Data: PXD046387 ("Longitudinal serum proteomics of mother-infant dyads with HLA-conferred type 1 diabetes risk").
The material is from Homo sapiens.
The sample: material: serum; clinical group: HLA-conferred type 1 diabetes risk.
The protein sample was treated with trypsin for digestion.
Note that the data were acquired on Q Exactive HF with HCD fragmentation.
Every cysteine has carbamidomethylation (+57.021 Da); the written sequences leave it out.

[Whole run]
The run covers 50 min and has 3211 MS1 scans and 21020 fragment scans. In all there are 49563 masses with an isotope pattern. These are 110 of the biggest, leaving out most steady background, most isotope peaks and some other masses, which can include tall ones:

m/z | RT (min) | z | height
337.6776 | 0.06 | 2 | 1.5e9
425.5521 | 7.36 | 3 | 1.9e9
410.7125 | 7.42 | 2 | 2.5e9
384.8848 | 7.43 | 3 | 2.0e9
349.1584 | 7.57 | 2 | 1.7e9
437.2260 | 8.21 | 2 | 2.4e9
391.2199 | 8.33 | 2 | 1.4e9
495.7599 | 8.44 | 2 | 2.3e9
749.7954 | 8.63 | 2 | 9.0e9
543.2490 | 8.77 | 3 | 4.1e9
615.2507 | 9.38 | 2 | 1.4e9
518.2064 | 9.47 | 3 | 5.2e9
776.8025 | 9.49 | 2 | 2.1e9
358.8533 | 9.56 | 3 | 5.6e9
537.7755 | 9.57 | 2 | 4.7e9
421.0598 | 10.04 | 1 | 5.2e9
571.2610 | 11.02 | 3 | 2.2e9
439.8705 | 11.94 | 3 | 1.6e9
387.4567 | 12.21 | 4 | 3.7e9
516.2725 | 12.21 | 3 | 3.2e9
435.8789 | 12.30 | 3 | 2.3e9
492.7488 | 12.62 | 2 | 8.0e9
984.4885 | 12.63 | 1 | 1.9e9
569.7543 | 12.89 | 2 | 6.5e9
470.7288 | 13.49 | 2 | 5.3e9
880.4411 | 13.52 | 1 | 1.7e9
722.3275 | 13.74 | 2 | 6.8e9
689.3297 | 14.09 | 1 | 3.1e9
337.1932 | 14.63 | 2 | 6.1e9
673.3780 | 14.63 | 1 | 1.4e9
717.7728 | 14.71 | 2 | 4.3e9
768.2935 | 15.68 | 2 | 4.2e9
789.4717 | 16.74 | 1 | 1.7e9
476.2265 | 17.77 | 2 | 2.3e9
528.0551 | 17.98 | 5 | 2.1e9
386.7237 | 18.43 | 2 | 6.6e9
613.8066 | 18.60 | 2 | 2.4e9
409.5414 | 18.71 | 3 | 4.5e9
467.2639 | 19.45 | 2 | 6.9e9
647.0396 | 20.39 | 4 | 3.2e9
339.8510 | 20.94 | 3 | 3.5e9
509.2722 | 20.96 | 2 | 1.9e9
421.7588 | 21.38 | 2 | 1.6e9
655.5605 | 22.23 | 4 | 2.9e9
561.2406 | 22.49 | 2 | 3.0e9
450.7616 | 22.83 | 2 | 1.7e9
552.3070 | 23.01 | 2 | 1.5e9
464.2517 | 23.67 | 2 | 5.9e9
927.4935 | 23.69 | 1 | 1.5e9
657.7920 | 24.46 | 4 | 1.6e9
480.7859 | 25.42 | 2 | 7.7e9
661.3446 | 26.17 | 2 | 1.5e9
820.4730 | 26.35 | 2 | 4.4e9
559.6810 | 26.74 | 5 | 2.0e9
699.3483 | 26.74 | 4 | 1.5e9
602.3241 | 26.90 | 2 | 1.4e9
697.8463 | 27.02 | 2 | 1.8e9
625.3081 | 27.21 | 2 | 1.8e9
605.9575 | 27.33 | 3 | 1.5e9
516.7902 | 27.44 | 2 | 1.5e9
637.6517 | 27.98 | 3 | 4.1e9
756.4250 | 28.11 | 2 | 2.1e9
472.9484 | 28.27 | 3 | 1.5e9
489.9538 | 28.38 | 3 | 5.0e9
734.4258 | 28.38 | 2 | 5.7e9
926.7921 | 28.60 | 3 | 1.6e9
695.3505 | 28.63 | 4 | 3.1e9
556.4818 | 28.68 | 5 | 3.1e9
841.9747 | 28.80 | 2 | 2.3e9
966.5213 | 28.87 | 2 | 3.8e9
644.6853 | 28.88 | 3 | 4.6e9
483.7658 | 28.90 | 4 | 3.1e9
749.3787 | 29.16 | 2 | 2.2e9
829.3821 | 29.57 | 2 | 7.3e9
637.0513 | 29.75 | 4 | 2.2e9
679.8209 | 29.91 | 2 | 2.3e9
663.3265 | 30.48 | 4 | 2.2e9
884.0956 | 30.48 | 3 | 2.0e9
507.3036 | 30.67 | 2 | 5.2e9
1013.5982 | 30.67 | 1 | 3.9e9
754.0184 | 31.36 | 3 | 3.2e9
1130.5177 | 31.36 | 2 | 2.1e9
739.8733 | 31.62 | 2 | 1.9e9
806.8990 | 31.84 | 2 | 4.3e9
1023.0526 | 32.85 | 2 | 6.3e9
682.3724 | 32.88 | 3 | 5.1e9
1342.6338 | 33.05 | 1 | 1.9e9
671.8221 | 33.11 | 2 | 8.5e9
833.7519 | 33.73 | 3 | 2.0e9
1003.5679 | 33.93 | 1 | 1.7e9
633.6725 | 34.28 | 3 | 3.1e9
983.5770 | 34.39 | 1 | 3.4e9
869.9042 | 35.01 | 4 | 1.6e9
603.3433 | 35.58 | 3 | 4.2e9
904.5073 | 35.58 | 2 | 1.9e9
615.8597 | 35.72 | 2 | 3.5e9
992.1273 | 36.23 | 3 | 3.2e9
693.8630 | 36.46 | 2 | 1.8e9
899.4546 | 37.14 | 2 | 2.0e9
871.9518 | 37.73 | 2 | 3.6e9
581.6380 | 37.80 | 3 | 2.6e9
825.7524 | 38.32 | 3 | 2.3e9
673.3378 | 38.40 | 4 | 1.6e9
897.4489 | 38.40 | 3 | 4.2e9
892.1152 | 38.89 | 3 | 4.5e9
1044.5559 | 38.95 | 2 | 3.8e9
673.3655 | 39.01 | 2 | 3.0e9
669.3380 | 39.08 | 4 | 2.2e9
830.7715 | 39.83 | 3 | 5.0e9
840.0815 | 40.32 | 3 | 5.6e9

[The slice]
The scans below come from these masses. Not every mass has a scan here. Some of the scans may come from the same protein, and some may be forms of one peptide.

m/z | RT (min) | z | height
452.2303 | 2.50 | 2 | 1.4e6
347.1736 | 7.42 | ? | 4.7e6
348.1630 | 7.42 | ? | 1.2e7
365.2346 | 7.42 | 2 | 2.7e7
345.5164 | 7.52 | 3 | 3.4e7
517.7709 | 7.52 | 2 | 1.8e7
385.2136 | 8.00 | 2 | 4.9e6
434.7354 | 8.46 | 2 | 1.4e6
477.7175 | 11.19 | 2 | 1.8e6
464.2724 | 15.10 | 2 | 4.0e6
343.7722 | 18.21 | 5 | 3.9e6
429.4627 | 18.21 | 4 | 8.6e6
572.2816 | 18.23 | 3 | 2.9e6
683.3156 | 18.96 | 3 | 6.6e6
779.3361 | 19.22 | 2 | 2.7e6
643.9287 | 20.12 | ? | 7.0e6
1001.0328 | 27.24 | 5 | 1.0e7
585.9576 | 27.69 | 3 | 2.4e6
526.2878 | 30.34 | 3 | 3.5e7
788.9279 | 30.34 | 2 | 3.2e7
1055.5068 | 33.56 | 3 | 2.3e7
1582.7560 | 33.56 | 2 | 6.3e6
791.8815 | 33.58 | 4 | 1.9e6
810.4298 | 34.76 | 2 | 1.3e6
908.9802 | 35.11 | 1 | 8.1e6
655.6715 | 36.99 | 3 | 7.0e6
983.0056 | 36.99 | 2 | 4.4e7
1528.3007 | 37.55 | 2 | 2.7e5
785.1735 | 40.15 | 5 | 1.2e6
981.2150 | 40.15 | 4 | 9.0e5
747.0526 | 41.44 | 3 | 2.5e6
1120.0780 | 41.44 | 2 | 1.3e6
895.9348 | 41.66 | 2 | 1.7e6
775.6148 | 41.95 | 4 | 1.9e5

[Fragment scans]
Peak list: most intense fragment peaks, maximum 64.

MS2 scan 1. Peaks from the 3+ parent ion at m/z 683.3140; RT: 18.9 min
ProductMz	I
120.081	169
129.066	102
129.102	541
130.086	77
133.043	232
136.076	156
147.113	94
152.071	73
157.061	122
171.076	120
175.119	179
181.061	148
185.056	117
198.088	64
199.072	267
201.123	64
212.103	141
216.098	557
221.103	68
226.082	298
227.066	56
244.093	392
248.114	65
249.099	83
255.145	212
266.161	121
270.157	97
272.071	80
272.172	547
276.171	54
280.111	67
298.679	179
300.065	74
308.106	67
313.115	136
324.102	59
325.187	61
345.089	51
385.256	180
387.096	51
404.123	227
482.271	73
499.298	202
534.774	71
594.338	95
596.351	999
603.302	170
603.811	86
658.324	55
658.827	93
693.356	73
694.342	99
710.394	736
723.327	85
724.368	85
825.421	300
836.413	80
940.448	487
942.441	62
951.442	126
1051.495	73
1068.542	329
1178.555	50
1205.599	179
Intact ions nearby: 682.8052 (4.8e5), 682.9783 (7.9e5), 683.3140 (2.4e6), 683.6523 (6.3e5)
Peak annotations: nothing assigned
Candidate: unknown

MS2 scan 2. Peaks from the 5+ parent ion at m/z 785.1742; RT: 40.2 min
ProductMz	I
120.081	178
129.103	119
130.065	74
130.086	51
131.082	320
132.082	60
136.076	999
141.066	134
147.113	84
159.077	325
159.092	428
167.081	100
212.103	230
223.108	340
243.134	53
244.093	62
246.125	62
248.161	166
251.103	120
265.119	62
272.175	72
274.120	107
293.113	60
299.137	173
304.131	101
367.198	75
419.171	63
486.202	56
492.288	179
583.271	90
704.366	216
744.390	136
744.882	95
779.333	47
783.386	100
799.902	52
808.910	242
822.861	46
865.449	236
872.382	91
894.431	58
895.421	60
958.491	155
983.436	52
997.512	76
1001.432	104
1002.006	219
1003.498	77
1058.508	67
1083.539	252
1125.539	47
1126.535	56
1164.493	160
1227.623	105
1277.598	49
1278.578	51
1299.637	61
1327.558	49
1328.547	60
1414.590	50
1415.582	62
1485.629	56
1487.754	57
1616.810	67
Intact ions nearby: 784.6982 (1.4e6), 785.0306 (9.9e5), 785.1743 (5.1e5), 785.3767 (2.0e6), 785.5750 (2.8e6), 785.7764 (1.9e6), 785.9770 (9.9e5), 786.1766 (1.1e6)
Peak annotations: [(136.076, "imm(Y)"), (159.092, "imm(W)"), (223.108, "internal SY-CO"), (159.077, "b2"), (131.082, "a2"), (1083.539, "y17 2+"), (808.910, "y13 2+"), (865.449, "y14 2+"), (212.103, "b3-H2O"), (1002.006, "y16 2+"), (704.366, "y6"), (492.288, "y4"), (120.081, "imm(F)"), (299.137, "b4-H2O"), (248.161, "y2"), (958.491, "y15 2+"), (744.390, "y12 2+"), (141.066, "b2-H2O"), (251.103, "internal SY"), (129.103, "y1-H2O"), (274.120, "internal SW"), (1227.623, "y10"), (147.113, "y1"), (1616.810, "y13"), (246.125, "internal SW-CO"), (244.093, "internal NE"), (265.119, "internal YE-CO"), (293.113, "internal YE"), (243.134, "internal EI"), (799.902, "y13-H2O 2+"), (130.086, "y1-NH3")]
Candidate: ASASYYEQYHSLNEIYSWIEFITERHPDMLTK
Estimated probability: 90%
Protein: Carboxypeptidase B2 (CPB2, Q96IY4)
Another precursor seems to contribute: EPCVESLVSQYFQTVTDYGK, charge 3, m/z 784.04; its peaks: y3 367.198, b4 486.202, y5 583.271, y7 783.386

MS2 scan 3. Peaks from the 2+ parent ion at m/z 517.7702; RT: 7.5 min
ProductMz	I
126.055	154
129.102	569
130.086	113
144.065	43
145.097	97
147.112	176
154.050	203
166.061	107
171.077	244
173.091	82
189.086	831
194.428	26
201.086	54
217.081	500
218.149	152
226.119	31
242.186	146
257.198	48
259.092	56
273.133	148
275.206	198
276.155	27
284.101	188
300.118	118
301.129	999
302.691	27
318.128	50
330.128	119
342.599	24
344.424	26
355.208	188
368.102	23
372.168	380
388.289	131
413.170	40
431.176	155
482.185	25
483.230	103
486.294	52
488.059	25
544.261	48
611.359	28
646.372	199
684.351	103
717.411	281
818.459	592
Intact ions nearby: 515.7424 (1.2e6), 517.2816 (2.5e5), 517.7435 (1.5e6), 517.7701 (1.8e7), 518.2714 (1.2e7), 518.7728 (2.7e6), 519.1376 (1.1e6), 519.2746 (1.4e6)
Peak annotations: [(189.086, "a2"), (818.459, "y7"), (129.102, "y1-H2O"), (217.081, "b2"), (717.411, "y6"), (646.372, "y5"), (275.206, "y2"), (147.112, "y1"), (431.176, "internal ETAE"), (242.186, "internal LK"), (388.289, "y3"), (330.128, "internal AEE"), (300.118, "b3-H2O"), (130.086, "y1-NH3"), (145.097, "internal TA-CO"), (173.091, "internal TA"), (259.092, "internal EE"), (201.086, "internal AE"), (318.128, "b3"), (257.198, "y2-H2O")]
Candidate: SETAEELKK
Estimated probability: 99%
Protein: Apolipoprotein L1 (APOL1, O14791)

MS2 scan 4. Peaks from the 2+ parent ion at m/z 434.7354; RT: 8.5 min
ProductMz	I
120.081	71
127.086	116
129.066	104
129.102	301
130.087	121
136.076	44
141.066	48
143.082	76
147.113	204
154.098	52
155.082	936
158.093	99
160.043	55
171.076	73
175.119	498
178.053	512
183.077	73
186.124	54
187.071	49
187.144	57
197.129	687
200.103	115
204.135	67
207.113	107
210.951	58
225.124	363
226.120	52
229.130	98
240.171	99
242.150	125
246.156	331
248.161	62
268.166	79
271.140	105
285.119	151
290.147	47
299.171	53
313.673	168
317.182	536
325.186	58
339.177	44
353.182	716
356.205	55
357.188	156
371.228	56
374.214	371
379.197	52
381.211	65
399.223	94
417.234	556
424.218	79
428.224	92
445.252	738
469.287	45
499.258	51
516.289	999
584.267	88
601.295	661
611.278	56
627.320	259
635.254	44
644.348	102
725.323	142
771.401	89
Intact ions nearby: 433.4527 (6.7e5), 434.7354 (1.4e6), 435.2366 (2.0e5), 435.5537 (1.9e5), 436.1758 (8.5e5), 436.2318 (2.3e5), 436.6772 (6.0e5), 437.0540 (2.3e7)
Peak annotations: [(516.289, "y5"), (445.252, "y4"), (353.182, "b3"), (197.129, "a2"), (175.119, "y1"), (374.214, "y3"), (225.124, "b2"), (246.156, "y2"), (627.320, "y6-NH3"), (357.188, "y3-NH3"), (242.150, "internal LQ"), (200.103, "internal QA"), (207.113, "b2-H2O"), (271.140, "internal QAA"), (644.348, "y6"), (158.093, "y1-NH3"), (229.130, "y2-NH3"), (428.224, "y4-NH3"), (424.218, "b4"), (143.082, "internal AA"), (325.186, "a3"), (356.205, "y3-H2O"), (499.258, "y5-NH3")]
Candidate: (pyro)-ELQAAQAR
Estimated probability: 75%
Could also be: other (25%)
Protein: Apolipoprotein E (APOE, P02649) (or a close relative), if the peptide is right

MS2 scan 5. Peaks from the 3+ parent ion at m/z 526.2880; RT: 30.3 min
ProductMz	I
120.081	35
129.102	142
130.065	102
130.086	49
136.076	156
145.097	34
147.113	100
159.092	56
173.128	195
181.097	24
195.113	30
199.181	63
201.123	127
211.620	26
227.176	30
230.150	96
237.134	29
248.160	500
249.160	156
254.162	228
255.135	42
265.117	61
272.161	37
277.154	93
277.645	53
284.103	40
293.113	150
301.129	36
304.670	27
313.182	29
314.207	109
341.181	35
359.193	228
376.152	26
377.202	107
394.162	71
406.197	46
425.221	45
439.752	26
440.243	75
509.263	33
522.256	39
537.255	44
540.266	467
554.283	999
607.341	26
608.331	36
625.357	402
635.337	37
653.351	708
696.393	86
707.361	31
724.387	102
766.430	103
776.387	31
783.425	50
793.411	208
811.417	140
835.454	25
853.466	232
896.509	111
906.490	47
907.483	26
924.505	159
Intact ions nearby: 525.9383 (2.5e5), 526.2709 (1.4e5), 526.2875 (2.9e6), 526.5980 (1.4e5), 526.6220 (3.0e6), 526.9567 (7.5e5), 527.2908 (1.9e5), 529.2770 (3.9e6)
Peak annotations: [(554.283, "b4"), (653.351, "b5"), (248.160, "y2"), (540.266, "y4"), (625.357, "a5"), (853.466, "y7"), (254.162, "b2"), (359.193, "y3-H2O"), (793.411, "b7-H2O"), (173.128, "internal SL-CO"), (924.505, "b8"), (249.160, "internal IY-CO"), (136.076, "imm(Y)"), (293.113, "internal YE"), (129.102, "y1-H2O"), (811.417, "b7"), (201.123, "internal SL"), (896.509, "a8"), (314.207, "internal SLI"), (377.202, "y3"), (766.430, "y6"), (724.387, "b6"), (147.113, "y1"), (230.150, "y2-H2O"), (277.154, "internal IY"), (696.393, "a6"), (440.243, "b3"), (394.162, "internal YET"), (199.181, "internal LI-CO"), (265.117, "internal YE-CO"), (159.092, "imm(W)"), (277.645, "b4 2+"), (783.425, "a7"), (130.086, "y1-NH3"), (906.490, "b8-H2O"), (406.197, "internal IYE"), (537.255, "b4-NH3"), (522.256, "y4-H2O"), (272.161, "internal ASL"), (635.337, "b5-H2O"), (301.129, "internal WN"), (707.361, "b6-NH3"), (227.176, "internal LI"), (237.134, "b2-NH3"), (907.483, "b8-NH3"), (376.152, "internal YET-H2O"), (211.620, "b3-H2O 2+"), (835.454, "y7-H2O")]
Candidate: RPWNVASLIYETK
Estimated probability: 99%
Protein: Complement component C9 (C9, P02748)

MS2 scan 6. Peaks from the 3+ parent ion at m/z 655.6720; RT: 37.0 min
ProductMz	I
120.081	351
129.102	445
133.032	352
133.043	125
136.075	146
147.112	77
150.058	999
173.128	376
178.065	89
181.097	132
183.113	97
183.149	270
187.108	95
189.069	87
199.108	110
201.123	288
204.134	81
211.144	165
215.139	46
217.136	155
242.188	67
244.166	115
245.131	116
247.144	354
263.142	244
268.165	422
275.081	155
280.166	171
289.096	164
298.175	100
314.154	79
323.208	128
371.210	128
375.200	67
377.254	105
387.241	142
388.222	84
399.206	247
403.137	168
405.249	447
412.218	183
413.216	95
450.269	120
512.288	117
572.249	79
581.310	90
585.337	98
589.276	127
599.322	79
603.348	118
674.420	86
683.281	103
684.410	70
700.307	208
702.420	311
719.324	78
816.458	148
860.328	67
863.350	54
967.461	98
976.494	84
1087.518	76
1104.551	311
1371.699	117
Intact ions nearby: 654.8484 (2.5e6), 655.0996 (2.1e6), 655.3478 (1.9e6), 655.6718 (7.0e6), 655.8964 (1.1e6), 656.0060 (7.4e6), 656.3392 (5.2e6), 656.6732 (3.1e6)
Peak annotations: [(150.058, "y1"), (405.249, "b3"), (268.165, "internal PLG"), (702.420, "b6"), (1104.551, "b9"), (399.206, "internal PLGM"), (263.142, "y2"), (700.307, "internal PTVNCQ"), (412.218, "internal PTVN"), (280.166, "internal PTV-H2O"), (403.137, "internal NCQ"), (816.458, "b7"), (136.075, "imm(Y)"), (387.241, "b3-H2O"), (133.043, "imm(C(cam))"), (603.348, "b5"), (512.288, "internal PLGMI"), (1371.699, "b12"), (245.131, "y2-H2O"), (377.254, "a3"), (298.175, "internal PTV"), (585.337, "b5-H2O"), (674.420, "a6"), (976.494, "b8"), (388.222, "b3-NH3"), (599.322, "internal PLGMIS"), (572.249, "internal PTVNC"), (1087.518, "b9-NH3"), (684.410, "b6-H2O"), (242.188, "b2")]
Candidate: KIYPTVNCQPLGMISLM
Estimated probability: 99%
Protein: Kininogen-1 (KNG1, P01042)

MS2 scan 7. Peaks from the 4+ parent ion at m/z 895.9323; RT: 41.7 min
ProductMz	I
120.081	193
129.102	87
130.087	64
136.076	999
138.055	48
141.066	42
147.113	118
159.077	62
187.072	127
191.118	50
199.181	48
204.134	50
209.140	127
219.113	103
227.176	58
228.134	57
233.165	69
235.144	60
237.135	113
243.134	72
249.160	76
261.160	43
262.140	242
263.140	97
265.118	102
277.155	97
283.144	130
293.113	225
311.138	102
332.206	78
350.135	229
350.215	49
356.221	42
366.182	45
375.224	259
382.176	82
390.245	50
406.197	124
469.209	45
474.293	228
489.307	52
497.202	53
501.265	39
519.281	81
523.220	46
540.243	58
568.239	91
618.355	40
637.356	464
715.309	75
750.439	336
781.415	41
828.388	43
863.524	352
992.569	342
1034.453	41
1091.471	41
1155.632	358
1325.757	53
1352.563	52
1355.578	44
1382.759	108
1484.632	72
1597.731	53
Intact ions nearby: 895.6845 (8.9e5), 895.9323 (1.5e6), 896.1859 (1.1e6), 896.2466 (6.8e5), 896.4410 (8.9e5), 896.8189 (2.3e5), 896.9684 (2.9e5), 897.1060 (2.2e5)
Peak annotations: [(136.076, "imm(Y)"), (637.356, "y5"), (1155.632, "y9"), (863.524, "y7"), (992.569, "y8"), (750.439, "y6"), (375.224, "y3"), (262.140, "y2"), (350.135, "b3"), (474.293, "y4"), (293.113, "internal EY"), (120.081, "imm(F)"), (283.144, "internal YF-CO"), (187.072, "b2"), (406.197, "internal LYE"), (147.113, "y1"), (1382.759, "y12"), (219.113, "internal FA"), (265.118, "internal TY"), (311.138, "internal YF"), (277.155, "internal LY"), (263.140, "internal YV"), (568.239, "b5"), (129.102, "y1-H2O"), (382.176, "internal YFA"), (519.281, "internal LYEL"), (249.160, "internal LY-CO"), (715.309, "b6"), (243.134, "internal LE"), (233.165, "internal FL-CO"), (130.087, "y1-NH3"), (159.077, "a2"), (235.144, "internal YV-CO"), (227.176, "internal LI"), (540.243, "a5"), (228.134, "internal LGG"), (497.202, "b4"), (489.307, "internal LIYV"), (191.118, "internal FA-CO"), (199.181, "internal LI-CO"), (469.209, "a4"), (366.182, "internal FAF"), (828.388, "b7"), (261.160, "internal FL"), (356.221, "internal ELI")]
Candidate: GEYFAFLETYGTHYSSSGSLGGLYELIYVLDK selected as M+1
Estimated probability: 99%
Protein: Complement component C9 (C9, P02748)

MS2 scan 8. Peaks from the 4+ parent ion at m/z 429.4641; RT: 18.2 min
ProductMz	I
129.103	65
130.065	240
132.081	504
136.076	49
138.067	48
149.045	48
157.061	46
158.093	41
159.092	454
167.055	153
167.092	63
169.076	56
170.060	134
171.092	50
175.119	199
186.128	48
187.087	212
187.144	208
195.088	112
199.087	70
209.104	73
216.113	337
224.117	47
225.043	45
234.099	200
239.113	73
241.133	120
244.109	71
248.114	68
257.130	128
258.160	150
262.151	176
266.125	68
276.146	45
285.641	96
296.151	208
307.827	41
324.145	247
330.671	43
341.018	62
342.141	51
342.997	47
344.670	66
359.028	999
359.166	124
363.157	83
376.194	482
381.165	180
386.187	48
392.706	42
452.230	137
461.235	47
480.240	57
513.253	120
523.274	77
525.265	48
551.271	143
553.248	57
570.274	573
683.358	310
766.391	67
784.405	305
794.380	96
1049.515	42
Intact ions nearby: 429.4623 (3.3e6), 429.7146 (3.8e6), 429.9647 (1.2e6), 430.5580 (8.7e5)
Peak annotations: [(570.274, "y5"), (376.194, "y3"), (159.092, "imm(W)"), (216.113, "a2"), (683.358, "y6"), (784.405, "y7"), (324.145, "internal WH"), (296.151, "internal WH-CO"), (175.119, "y1"), (381.165, "b3"), (262.151, "y2"), (452.230, "y8-H2O 2+"), (257.130, "y4 2+"), (359.166, "y3-NH3"), (513.253, "y4"), (195.088, "internal GH"), (285.641, "y5 2+"), (794.380, "b7"), (363.157, "b3-H2O"), (209.104, "internal AH"), (239.113, "internal HT"), (244.109, "b2"), (266.125, "internal GAH"), (766.391, "y7-H2O"), (167.092, "internal GH-CO"), (553.248, "y5-NH3"), (525.265, "y10 2+"), (461.235, "y8 2+"), (392.706, "y7 2+"), (1049.515, "y10"), (158.093, "y1-NH3"), (307.827, "y8 3+")]
Candidate: GWHWVGAHTLGHNSR
Estimated probability: 99%
Protein: N-acetylmuramoyl-L-alanine amidase (PGLYRP2, Q96PD5)

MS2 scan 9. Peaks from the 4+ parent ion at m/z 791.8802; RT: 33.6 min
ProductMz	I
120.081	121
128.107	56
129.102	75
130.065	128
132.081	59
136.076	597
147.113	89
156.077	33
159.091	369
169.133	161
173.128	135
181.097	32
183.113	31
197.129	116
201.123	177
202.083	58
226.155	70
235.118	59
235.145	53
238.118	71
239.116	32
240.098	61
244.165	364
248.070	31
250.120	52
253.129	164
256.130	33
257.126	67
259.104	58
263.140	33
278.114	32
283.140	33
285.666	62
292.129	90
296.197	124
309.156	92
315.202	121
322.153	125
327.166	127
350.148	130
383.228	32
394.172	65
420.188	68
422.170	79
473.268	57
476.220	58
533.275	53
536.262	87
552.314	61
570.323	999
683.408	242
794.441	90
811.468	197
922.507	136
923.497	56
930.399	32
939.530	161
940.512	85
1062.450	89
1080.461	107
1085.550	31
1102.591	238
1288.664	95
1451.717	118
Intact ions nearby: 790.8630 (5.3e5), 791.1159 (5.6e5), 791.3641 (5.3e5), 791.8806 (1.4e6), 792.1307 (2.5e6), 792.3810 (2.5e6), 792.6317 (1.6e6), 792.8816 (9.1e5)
Peak annotations: [(570.323, "y6"), (136.076, "imm(Y)"), (159.091, "imm(W)"), (244.165, "y2"), (683.408, "y7"), (1102.591, "y10"), (811.468, "y8"), (201.123, "b2"), (939.530, "y9"), (922.507, "y9-NH3"), (173.128, "a2"), (350.148, "internal YW"), (327.166, "internal PGTA"), (322.153, "internal YW-CO"), (296.197, "b3-H2O"), (315.202, "y3"), (1451.717, "y12"), (1080.461, "b11"), (1288.664, "y11"), (794.441, "y8-NH3"), (292.129, "internal YQ"), (1062.450, "b11-H2O"), (147.113, "y1"), (422.170, "internal GSNY"), (129.102, "y1-H2O"), (238.118, "internal PGT-H2O"), (226.155, "y2-H2O"), (420.188, "internal YQQ"), (257.126, "internal QQ"), (285.666, "y6 2+"), (552.314, "y6-H2O"), (259.104, "internal GSN"), (202.083, "internal SN"), (473.268, "y5"), (235.145, "internal YV-CO"), (533.275, "internal YQQL"), (250.120, "internal NY-CO"), (256.130, "internal PGT"), (263.140, "internal YV"), (383.228, "b4-H2O"), (278.114, "internal NY"), (183.113, "b2-H2O"), (1085.550, "y10-NH3"), (248.070, "internal SC")]
Candidate: VTISCSGSSSNIGSNYVYWYQQLPGTAPK
Estimated probability: 90%
Protein: Immunoglobulin lambda variable 1-47 (IGLV1-47, P01700)

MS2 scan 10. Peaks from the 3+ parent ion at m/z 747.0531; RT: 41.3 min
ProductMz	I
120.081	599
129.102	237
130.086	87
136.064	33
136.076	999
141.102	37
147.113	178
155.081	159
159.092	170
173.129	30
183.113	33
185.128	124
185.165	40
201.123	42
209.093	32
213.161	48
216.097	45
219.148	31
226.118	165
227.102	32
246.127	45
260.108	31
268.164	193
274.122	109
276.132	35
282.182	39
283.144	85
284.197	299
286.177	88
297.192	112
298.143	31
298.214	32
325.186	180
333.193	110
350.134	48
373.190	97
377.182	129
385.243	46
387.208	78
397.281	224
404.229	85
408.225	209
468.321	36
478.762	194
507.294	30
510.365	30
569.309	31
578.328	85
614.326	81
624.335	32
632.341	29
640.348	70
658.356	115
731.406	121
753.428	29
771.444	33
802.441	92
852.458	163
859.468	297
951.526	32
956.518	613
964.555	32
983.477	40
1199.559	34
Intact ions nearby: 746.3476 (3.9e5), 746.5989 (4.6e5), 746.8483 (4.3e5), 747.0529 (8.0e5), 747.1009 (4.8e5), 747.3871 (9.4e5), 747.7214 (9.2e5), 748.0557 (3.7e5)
Peak annotations: [(136.076, "imm(Y)"), (956.518, "y9"), (120.081, "imm(F)"), (859.468, "y8"), (129.102, "y1-H2O"), (478.762, "y9 2+"), (268.164, "b3-H2O"), (325.186, "internal PGAV"), (147.113, "y1"), (159.092, "imm(W)"), (226.118, "internal PGA"), (155.081, "b2-H2O"), (731.406, "y6"), (658.356, "b6"), (333.193, "y2"), (274.122, "internal CL"), (373.190, "internal LVC"), (802.441, "y7"), (286.177, "b3"), (130.086, "y1-NH3"), (404.229, "y3"), (614.326, "y5-H2O"), (387.208, "y3-NH3"), (640.348, "b6-H2O"), (213.161, "internal LV"), (350.134, "internal SDF"), (385.243, "b4"), (246.127, "internal CL-CO"), (201.123, "internal IS"), (185.165, "internal LV-CO"), (771.444, "b7"), (183.113, "internal IS-H2O"), (260.108, "internal VC"), (173.129, "internal IS-CO"), (753.428, "b7-H2O"), (632.341, "y5")]
Candidate: ATLVCLISDFYPGAVT(fo)VAWK
Estimated probability: 90%
Protein: Immunoglobulin lambda-1 light chain (P0DOX8) (or a close relative)

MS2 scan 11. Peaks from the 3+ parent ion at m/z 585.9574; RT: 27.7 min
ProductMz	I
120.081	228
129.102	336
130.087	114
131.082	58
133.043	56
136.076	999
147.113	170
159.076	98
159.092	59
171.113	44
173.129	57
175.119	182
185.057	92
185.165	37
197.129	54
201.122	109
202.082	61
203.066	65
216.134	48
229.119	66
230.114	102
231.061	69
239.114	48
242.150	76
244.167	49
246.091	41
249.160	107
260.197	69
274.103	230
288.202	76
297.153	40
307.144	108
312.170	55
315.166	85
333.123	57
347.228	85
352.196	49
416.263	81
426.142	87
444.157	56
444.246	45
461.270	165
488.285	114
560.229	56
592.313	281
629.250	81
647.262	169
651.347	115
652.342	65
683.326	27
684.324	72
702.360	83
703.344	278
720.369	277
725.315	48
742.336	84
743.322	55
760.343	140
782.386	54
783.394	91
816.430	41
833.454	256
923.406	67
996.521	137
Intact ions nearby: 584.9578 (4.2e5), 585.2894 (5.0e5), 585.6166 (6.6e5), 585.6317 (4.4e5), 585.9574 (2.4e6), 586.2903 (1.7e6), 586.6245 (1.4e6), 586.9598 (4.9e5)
Peak annotations: [(136.076, "imm(Y)"), (129.102, "y1-H2O"), (592.313, "y5"), (703.344, "y6-NH3"), (720.369, "y6"), (833.454, "y7"), (147.113, "y1"), (647.262, "b6"), (461.270, "y4"), (760.343, "b7"), (996.521, "y8"), (130.087, "y1-NH3"), (201.122, "internal SL"), (347.228, "y3"), (315.166, "internal NSL"), (742.336, "b7-H2O"), (702.360, "y6-H2O"), (629.250, "b6-H2O"), (242.150, "internal LQ"), (231.061, "b2"), (260.197, "y2"), (923.406, "b8"), (203.066, "a2"), (202.082, "internal NS"), (173.129, "internal SL-CO"), (333.123, "internal MNS"), (560.229, "b5"), (743.322, "b7-NH3"), (216.134, "internal SK"), (444.246, "y4-NH3"), (246.091, "internal MN"), (816.430, "y7-NH3"), (297.153, "internal NSL-H2O")]
Candidate: DDSKNSLYLQMNSLK
Estimated probability: 99%
Protein: Immunoglobulin heavy variable 3-72 (IGHV3-72, A0A0B4J1Y9)

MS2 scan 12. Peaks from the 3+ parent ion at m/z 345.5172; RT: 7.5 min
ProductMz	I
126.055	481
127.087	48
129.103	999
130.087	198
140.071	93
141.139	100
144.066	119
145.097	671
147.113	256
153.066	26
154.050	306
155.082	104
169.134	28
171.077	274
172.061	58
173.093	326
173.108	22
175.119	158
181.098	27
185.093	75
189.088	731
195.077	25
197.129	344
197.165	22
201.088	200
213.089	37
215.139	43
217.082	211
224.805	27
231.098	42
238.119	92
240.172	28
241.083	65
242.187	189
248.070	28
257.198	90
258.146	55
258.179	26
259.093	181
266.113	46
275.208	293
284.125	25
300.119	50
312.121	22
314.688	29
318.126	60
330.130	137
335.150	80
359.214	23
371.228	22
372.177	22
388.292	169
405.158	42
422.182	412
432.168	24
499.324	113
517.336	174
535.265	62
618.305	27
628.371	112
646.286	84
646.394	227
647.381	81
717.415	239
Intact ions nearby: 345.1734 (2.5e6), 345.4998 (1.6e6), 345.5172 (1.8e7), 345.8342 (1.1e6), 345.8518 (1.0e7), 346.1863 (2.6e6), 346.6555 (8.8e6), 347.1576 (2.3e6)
Same neutral mass as scan 3, in a different charge state and at about the same time. Shared peaks include that scan's b2, y1, y2, y3 and y6.
Peak annotations: [(129.103, "y1-H2O"), (189.088, "a2"), (275.208, "y2"), (147.113, "y1"), (717.415, "y6"), (217.082, "b2"), (130.087, "y1-NH3"), (517.336, "y4"), (388.292, "y3"), (330.130, "internal AEE"), (499.324, "y4-H2O"), (628.371, "y5-H2O"), (257.198, "y2-H2O"), (300.119, "b3-H2O"), (314.688, "y5-H2O 2+"), (258.179, "y2-NH3"), (359.214, "y6 2+"), (371.228, "internal ELK"), (312.121, "internal AEE-H2O"), (372.177, "internal EEL")]
Candidate: SETAEELKK
Estimated probability: 99%
Protein: Apolipoprotein L1 (APOL1, O14791)

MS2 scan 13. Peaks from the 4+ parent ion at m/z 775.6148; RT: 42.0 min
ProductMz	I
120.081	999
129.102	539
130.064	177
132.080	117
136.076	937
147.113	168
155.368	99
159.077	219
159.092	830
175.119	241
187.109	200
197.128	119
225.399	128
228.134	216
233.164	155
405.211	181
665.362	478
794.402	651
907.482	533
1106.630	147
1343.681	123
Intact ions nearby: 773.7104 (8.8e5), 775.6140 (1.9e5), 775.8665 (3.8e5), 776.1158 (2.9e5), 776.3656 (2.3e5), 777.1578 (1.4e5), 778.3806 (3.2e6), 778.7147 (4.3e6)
Relative to scan 2, the neutral mass is about 822.40 Da lighter. The peaks in common include that scan's b2. Moved by the same mass: scan 2's y10 to 405.211 (y3 here), y13 to 794.402 (y6 here).
Peak annotations: [(120.081, "imm(F)"), (136.076, "imm(Y)"), (159.092, "imm(W)"), (794.402, "y6"), (907.482, "y7"), (665.362, "y5"), (175.119, "y1"), (159.077, "b2"), (228.134, "internal LN"), (405.211, "y3"), (1343.681, "y10")]
Candidate: ASASYYEQYHSLNEIYSWIEFITER
Estimated probability: 90%
Protein: Carboxypeptidase B2 (CPB2, Q96IY4)

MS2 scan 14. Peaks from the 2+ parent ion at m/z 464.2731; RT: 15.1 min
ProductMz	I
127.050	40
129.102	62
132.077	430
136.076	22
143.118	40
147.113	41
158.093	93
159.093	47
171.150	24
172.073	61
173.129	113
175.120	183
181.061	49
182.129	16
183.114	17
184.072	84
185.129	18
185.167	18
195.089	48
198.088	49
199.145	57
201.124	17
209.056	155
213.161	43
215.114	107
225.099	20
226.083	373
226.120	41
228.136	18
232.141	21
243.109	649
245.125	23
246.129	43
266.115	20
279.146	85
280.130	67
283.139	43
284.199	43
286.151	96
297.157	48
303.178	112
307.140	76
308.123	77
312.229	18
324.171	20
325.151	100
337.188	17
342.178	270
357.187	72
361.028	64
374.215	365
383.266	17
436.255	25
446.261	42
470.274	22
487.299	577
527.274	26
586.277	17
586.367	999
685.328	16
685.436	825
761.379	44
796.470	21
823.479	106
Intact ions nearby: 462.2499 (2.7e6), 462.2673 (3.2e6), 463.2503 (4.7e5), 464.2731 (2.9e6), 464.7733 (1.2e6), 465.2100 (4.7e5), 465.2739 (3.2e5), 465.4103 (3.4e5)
Peak annotations: [(586.367, "y6"), (685.436, "y7"), (243.109, "b2"), (487.299, "y5"), (226.083, "b2-NH3"), (374.215, "y4"), (342.178, "b3"), (175.120, "y1"), (303.178, "y3"), (215.114, "a2"), (325.151, "b3-NH3"), (286.151, "y3-NH3"), (158.093, "y1-NH3"), (357.187, "y4-NH3"), (199.145, "internal VV"), (284.199, "internal VIA"), (213.161, "internal VI"), (171.150, "internal VV-CO"), (470.274, "y5-NH3"), (232.141, "y2"), (796.470, "y8-NH3"), (225.099, "b2-H2O"), (324.171, "b3-H2O"), (185.129, "internal IA"), (312.229, "internal VVI"), (228.136, "internal QV"), (185.167, "internal VI-CO"), (383.266, "internal VVIA")]
Candidate: NQVVIAAGR
Estimated probability: 99%
Protein: Phosphatidylinositol-glycan-specific phospholipase D (GPLD1, P80108)

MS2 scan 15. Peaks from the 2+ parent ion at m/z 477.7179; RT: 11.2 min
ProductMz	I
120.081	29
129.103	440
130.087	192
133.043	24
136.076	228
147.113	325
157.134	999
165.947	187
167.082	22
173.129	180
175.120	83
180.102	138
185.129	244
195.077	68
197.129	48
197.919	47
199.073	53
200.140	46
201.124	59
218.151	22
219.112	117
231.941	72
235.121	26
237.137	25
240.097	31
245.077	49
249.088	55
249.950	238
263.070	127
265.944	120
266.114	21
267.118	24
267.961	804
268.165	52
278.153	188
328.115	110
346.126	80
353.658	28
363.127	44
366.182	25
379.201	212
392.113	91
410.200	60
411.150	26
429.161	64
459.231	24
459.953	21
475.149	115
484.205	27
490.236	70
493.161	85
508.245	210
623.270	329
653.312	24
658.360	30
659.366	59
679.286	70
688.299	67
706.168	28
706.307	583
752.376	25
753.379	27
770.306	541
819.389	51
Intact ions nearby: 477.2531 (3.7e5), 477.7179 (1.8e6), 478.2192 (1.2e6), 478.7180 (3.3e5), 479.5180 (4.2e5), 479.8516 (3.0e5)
Peak annotations: [(157.134, "a2"), (706.307, "y6-CH4SO"), (770.306, "y6"), (129.103, "y1-H2O"), (623.270, "y5"), (147.113, "y1"), (185.129, "b2"), (379.201, "y3"), (508.245, "y4"), (130.087, "y1-NH3"), (278.153, "y2"), (328.115, "internal DET-H2O"), (392.113, "internal M(ox)DE"), (493.161, "internal M(ox)DET"), (346.126, "internal DET"), (490.236, "y4-H2O"), (268.165, "b3-CH4SO"), (819.389, "y7-CH4SO")]
Candidate: ALM(ox)DETMK
Estimated probability: 99%
Protein: Apolipoprotein E (APOE, P02649)

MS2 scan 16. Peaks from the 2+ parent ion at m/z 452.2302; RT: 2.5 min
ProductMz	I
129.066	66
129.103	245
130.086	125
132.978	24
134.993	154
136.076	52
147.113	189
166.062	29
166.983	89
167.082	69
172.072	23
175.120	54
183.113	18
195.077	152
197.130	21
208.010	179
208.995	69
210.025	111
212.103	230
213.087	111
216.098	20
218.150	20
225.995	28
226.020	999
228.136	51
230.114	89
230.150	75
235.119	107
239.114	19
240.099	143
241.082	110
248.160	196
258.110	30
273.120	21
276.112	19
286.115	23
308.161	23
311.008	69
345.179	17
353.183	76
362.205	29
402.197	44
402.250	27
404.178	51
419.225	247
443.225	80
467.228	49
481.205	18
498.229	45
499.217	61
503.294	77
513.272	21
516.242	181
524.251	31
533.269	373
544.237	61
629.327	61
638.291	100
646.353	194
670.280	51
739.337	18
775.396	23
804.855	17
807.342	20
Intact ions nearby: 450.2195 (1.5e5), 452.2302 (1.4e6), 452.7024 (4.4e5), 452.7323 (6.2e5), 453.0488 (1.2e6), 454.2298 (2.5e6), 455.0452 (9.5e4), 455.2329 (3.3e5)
Peak annotations: [(533.269, "y5"), (419.225, "y4"), (129.103, "y1-H2O"), (248.160, "y2"), (646.353, "y6"), (147.113, "y1"), (516.242, "y5-NH3"), (240.099, "b2-H2O"), (130.086, "y1-NH3"), (241.082, "b2-NH3"), (638.291, "b6-H2O"), (230.114, "a2"), (443.225, "parent-H2O 2+"), (353.183, "b3-H2O"), (230.150, "y2-H2O"), (629.327, "y6-NH3"), (228.136, "internal LN"), (467.228, "b4-H2O"), (402.197, "y4-NH3"), (524.251, "b5-H2O"), (258.110, "b2"), (362.205, "y3"), (775.396, "y7"), (286.115, "internal NGN"), (172.072, "internal NG"), (273.120, "internal GNT"), (216.098, "internal NT"), (739.337, "b7-H2O"), (345.179, "y3-NH3")]
Candidate: QELNGNTK
Estimated probability: 99%
Protein: Apolipoprotein B-100 (APOB, P04114)

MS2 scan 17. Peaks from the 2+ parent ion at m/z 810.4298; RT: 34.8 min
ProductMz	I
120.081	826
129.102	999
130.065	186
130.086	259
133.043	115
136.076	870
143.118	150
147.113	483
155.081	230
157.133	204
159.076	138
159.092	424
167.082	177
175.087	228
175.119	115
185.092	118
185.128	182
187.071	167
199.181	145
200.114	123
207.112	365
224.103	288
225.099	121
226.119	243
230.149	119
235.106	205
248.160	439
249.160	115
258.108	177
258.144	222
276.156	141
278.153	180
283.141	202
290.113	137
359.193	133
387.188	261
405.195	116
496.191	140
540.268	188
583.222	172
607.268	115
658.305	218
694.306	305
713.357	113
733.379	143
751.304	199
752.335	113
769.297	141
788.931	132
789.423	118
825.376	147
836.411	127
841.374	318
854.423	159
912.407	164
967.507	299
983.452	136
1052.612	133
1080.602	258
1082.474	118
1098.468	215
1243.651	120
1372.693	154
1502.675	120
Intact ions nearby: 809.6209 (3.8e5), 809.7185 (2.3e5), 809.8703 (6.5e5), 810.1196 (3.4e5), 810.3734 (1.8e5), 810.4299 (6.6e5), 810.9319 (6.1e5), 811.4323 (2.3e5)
Against scan 5, this peptide measures about 43.00 Da heavier. Shared peaks include that scan's y1, y2 and y4. Shifted by that mass: that scan's b7 to 854.423, b8 to 967.507.
Peak annotations: [(129.102, "y1-H2O"), (136.076, "imm(Y)"), (147.113, "y1"), (248.160, "y2"), (159.092, "imm(W)"), (967.507, "b8"), (130.086, "y1-NH3"), (1080.602, "b9"), (258.144, "internal VAS"), (540.268, "y4"), (854.423, "b7"), (1372.693, "b11"), (359.193, "y3-H2O"), (836.411, "b7-H2O"), (200.114, "b1"), (1243.651, "b10"), (230.149, "y2-H2O")]
Candidate: (carb)-RPWNVASLIYETK
Estimated probability: 75%
Could also be: other (25%)
Protein: Complement component C9 (C9, P02748), if the peptide is right

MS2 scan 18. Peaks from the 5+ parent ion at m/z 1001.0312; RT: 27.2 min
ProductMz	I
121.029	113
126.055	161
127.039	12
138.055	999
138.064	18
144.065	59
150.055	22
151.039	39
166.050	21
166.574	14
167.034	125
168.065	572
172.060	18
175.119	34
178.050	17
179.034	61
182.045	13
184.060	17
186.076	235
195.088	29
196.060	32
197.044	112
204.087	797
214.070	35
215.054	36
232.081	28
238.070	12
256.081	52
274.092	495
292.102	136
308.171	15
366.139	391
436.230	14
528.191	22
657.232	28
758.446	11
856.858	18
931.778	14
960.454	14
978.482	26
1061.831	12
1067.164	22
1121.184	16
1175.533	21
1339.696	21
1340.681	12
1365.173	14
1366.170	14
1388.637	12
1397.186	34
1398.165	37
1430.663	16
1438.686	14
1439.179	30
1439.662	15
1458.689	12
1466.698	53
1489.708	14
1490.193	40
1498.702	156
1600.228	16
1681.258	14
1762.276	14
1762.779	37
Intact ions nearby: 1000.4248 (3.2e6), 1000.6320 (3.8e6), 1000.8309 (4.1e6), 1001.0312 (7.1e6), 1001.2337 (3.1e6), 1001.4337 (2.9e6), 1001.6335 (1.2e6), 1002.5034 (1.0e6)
Peak annotations: [(138.055, "ox HexNAc fragment"), (204.087, "ox HexNAc"), (168.065, "ox HexNAc-2H2O"), (274.092, "ox NeuAc-H2O"), (366.139, "ox HexHexNAc"), (186.076, "ox HexNAc-H2O"), (292.102, "ox NeuAc"), (144.065, "ox HexNAc fragment"), (175.119, "y1"), (1397.186, "Y0 2+"), (195.088, "b2"), (657.232, "ox HexHexNAcNeuAc"), (528.191, "ox Hex2HexNAc"), (1067.164, "Y2 3+"), (1339.696, "y11"), (1121.184, "Y3 3+"), (308.171, "b3"), (436.230, "b4"), (758.446, "y6")]
Candidate: HGIQYFNNNTQHSSLFM(ox)LNEVKR with an N-glycan of about 2206 Da, composition not settled, taking the precursor as the M+2 isotope peak
Estimated probability: 90%
Protein: Kininogen-1 (KNG1, P01042)

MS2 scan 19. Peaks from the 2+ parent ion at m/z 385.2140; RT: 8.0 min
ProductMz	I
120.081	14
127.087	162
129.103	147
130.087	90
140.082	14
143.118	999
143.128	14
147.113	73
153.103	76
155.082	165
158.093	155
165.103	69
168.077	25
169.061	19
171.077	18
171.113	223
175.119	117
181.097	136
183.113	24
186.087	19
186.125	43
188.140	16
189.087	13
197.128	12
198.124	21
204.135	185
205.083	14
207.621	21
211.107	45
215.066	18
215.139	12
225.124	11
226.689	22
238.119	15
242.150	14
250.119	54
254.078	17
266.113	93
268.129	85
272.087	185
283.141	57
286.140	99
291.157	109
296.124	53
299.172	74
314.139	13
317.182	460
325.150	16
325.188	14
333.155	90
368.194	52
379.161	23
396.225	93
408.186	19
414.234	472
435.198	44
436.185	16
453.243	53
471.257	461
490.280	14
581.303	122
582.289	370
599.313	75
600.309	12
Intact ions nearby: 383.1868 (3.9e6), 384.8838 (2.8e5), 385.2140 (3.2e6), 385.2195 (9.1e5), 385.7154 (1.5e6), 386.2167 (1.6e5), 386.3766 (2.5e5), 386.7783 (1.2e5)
Peak annotations: [(143.118, "a2"), (414.234, "y4"), (471.257, "y5"), (317.182, "y3"), (582.289, "y6-NH3"), (171.113, "b2"), (204.135, "y2"), (155.082, "internal GP"), (127.087, "internal GP-CO"), (158.093, "internal QG-CO"), (129.103, "y1-H2O"), (396.225, "y4-H2O"), (130.087, "y1-NH3"), (268.129, "internal GPP(ox)"), (153.103, "b2-H2O"), (599.313, "y6"), (299.172, "b3"), (147.113, "y1"), (283.141, "internal QGP"), (453.243, "b5"), (211.107, "internal PP(ox)"), (186.125, "y2-H2O"), (183.113, "internal PP(ox)-CO"), (207.621, "y4 2+"), (186.087, "internal QG"), (171.077, "internal P(ox)G"), (325.150, "internal GPP(ox)G"), (242.150, "internal LQ")]
Candidate: GLQGPP(ox)GK
Estimated probability: 90%
Protein: Mannose-binding protein C (MBL2, P11226)

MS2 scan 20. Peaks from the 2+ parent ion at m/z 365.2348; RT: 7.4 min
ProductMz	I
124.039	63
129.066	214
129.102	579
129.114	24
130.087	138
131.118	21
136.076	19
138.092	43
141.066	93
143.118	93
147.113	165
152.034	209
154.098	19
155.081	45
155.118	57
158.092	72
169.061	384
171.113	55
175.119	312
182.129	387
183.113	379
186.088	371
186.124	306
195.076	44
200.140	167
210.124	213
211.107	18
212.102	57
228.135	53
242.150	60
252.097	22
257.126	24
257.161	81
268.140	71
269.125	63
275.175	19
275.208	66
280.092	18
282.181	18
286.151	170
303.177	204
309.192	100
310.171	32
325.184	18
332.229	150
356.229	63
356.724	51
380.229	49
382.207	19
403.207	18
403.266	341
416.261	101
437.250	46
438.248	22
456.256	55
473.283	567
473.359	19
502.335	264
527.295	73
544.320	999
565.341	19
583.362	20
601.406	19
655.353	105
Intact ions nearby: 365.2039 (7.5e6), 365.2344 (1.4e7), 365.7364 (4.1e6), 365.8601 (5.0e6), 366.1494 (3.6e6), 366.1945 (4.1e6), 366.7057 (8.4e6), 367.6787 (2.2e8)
Peak annotations: [(129.102, "y1-H2O"), (403.266, "y4"), (502.335, "y5"), (210.124, "b2-H2O"), (200.140, "a2"), (147.113, "y1"), (332.229, "y3"), (130.087, "y1-NH3"), (309.192, "b3-H2O"), (257.161, "internal AGK"), (275.208, "y2"), (356.229, "parent-H2O 2+"), (228.135, "b2"), (356.724, "parent-NH3 2+"), (380.229, "b4-H2O"), (437.250, "b5-H2O"), (583.362, "b6"), (601.406, "y6"), (565.341, "b6-H2O"), (211.107, "b2-NH3")]
Candidate: QVVAGKK
Estimated probability: 99%
Protein: Kininogen-1 (KNG1, P01042)

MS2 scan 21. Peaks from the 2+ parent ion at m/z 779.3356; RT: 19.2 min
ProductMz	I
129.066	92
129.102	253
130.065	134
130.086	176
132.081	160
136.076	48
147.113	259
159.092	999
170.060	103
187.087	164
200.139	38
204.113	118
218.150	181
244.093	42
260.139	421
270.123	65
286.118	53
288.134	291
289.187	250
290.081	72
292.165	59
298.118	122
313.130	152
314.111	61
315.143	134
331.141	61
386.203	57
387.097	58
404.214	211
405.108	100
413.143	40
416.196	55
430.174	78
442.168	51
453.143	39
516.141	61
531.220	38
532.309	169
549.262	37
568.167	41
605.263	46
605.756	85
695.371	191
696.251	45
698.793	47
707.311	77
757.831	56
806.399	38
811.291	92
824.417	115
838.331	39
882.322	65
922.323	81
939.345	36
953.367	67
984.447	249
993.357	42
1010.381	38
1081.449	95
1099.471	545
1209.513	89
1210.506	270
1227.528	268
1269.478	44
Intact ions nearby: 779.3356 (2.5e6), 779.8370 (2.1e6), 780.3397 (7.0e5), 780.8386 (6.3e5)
Peak annotations: nothing assigned
Candidate: no confident match

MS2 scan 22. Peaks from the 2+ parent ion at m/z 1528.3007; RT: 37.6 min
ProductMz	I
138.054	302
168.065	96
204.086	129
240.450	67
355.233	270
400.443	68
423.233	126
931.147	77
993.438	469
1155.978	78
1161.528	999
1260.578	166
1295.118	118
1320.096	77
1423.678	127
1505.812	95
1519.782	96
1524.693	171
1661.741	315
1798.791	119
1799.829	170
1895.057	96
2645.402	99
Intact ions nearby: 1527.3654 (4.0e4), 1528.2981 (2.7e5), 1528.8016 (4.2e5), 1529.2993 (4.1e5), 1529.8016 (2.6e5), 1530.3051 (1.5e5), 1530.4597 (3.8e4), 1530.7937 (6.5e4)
Peak annotations: [(1161.528, "y10"), (993.438, "y8"), (355.233, "b3"), (1524.693, "y13"), (1423.678, "y12"), (423.233, "y3"), (1519.782, "parent-NH3 2+"), (1895.057, "b16")]
Candidate: LLQLPLGFLYVHHTYVPAPPCTDFTR
Estimated probability: 60%
Could also be: other (40%)
Protein: N-acetylmuramoyl-L-alanine amidase (PGLYRP2, Q96PD5), if the peptide is right

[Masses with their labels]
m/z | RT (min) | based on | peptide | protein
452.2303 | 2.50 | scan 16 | QELNGNTK | APOB
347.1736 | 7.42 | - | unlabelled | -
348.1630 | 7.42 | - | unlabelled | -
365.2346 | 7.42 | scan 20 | QVVAGKK | KNG1
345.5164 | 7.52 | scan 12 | SETAEELKK | APOL1
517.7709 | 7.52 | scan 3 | SETAEELKK | APOL1
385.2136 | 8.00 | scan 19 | GLQGPP(ox)GK | MBL2
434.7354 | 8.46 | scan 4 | (pyro)-ELQAAQAR (uncertain) | APOE (or a close relative), if the peptide is right
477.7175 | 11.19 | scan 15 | ALM(ox)DETMK | APOE
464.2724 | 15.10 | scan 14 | NQVVIAAGR | GPLD1
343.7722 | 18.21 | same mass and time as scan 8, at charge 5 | GWHWVGAHTLGHNSR | PGLYRP2
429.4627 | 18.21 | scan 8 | GWHWVGAHTLGHNSR | PGLYRP2
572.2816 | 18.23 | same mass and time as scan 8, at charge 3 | GWHWVGAHTLGHNSR | PGLYRP2
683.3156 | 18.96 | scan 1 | unlabelled | -
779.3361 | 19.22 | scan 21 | unlabelled | -
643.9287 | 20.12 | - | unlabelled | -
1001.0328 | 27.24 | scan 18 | HGIQYFNNNTQHSSLFM(ox)LNEVKR with an N-glycan of about 2206 Da, composition not settled, taking the precursor as the M+2 isotope peak | KNG1
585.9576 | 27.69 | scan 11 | DDSKNSLYLQMNSLK | IGHV3-72
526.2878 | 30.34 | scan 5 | RPWNVASLIYETK | C9
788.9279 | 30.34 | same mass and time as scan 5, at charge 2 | RPWNVASLIYETK | C9
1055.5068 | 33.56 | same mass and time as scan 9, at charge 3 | VTISCSGSSSNIGSNYVYWYQQLPGTAPK | IGLV1-47
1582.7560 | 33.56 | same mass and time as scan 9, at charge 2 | VTISCSGSSSNIGSNYVYWYQQLPGTAPK | IGLV1-47
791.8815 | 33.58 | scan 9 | VTISCSGSSSNIGSNYVYWYQQLPGTAPK | IGLV1-47
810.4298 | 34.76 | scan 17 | (carb)-RPWNVASLIYETK (uncertain) | C9, if the peptide is right
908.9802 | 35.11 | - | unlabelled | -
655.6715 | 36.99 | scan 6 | KIYPTVNCQPLGMISLM | KNG1
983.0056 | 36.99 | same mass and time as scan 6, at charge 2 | KIYPTVNCQPLGMISLM | KNG1
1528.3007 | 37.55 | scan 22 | LLQLPLGFLYVHHTYVPAPPCTDFTR (uncertain) | PGLYRP2, if the peptide is right
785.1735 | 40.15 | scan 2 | ASASYYEQYHSLNEIYSWIEFITERHPDMLTK | CPB2
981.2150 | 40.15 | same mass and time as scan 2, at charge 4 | ASASYYEQYHSLNEIYSWIEFITERHPDMLTK | CPB2
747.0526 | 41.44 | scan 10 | ATLVCLISDFYPGAVT(fo)VAWK | Immunoglobulin lambda-1 light chain (P0DOX8) (or a close relative)
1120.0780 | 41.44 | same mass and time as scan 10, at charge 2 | ATLVCLISDFYPGAVT(fo)VAWK | Immunoglobulin lambda-1 light chain (P0DOX8) (or a close relative)
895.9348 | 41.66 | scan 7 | GEYFAFLETYGTHYSSSGSLGGLYELIYVLDK selected as M+1 | C9
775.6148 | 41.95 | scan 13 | ASASYYEQYHSLNEIYSWIEFITER | CPB2

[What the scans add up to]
- Scans 2 and 13: 2 peptides of Carboxypeptidase B2 (CPB2, Q96IY4). These scans cover residues 115-146 of its 423 residues.
- Scans 5 and 7: 2 peptides of Complement component C9 (C9, P02748). These scans cover residues 195-207 and 333-364 of its 559 residues. Scan 17 may belong here too.
- Scans 6, 18 and 20: 3 peptides of Kininogen-1 (KNG1, P01042). These scans cover residues 162-184, 310-316 and 363-379 of its 644 residues.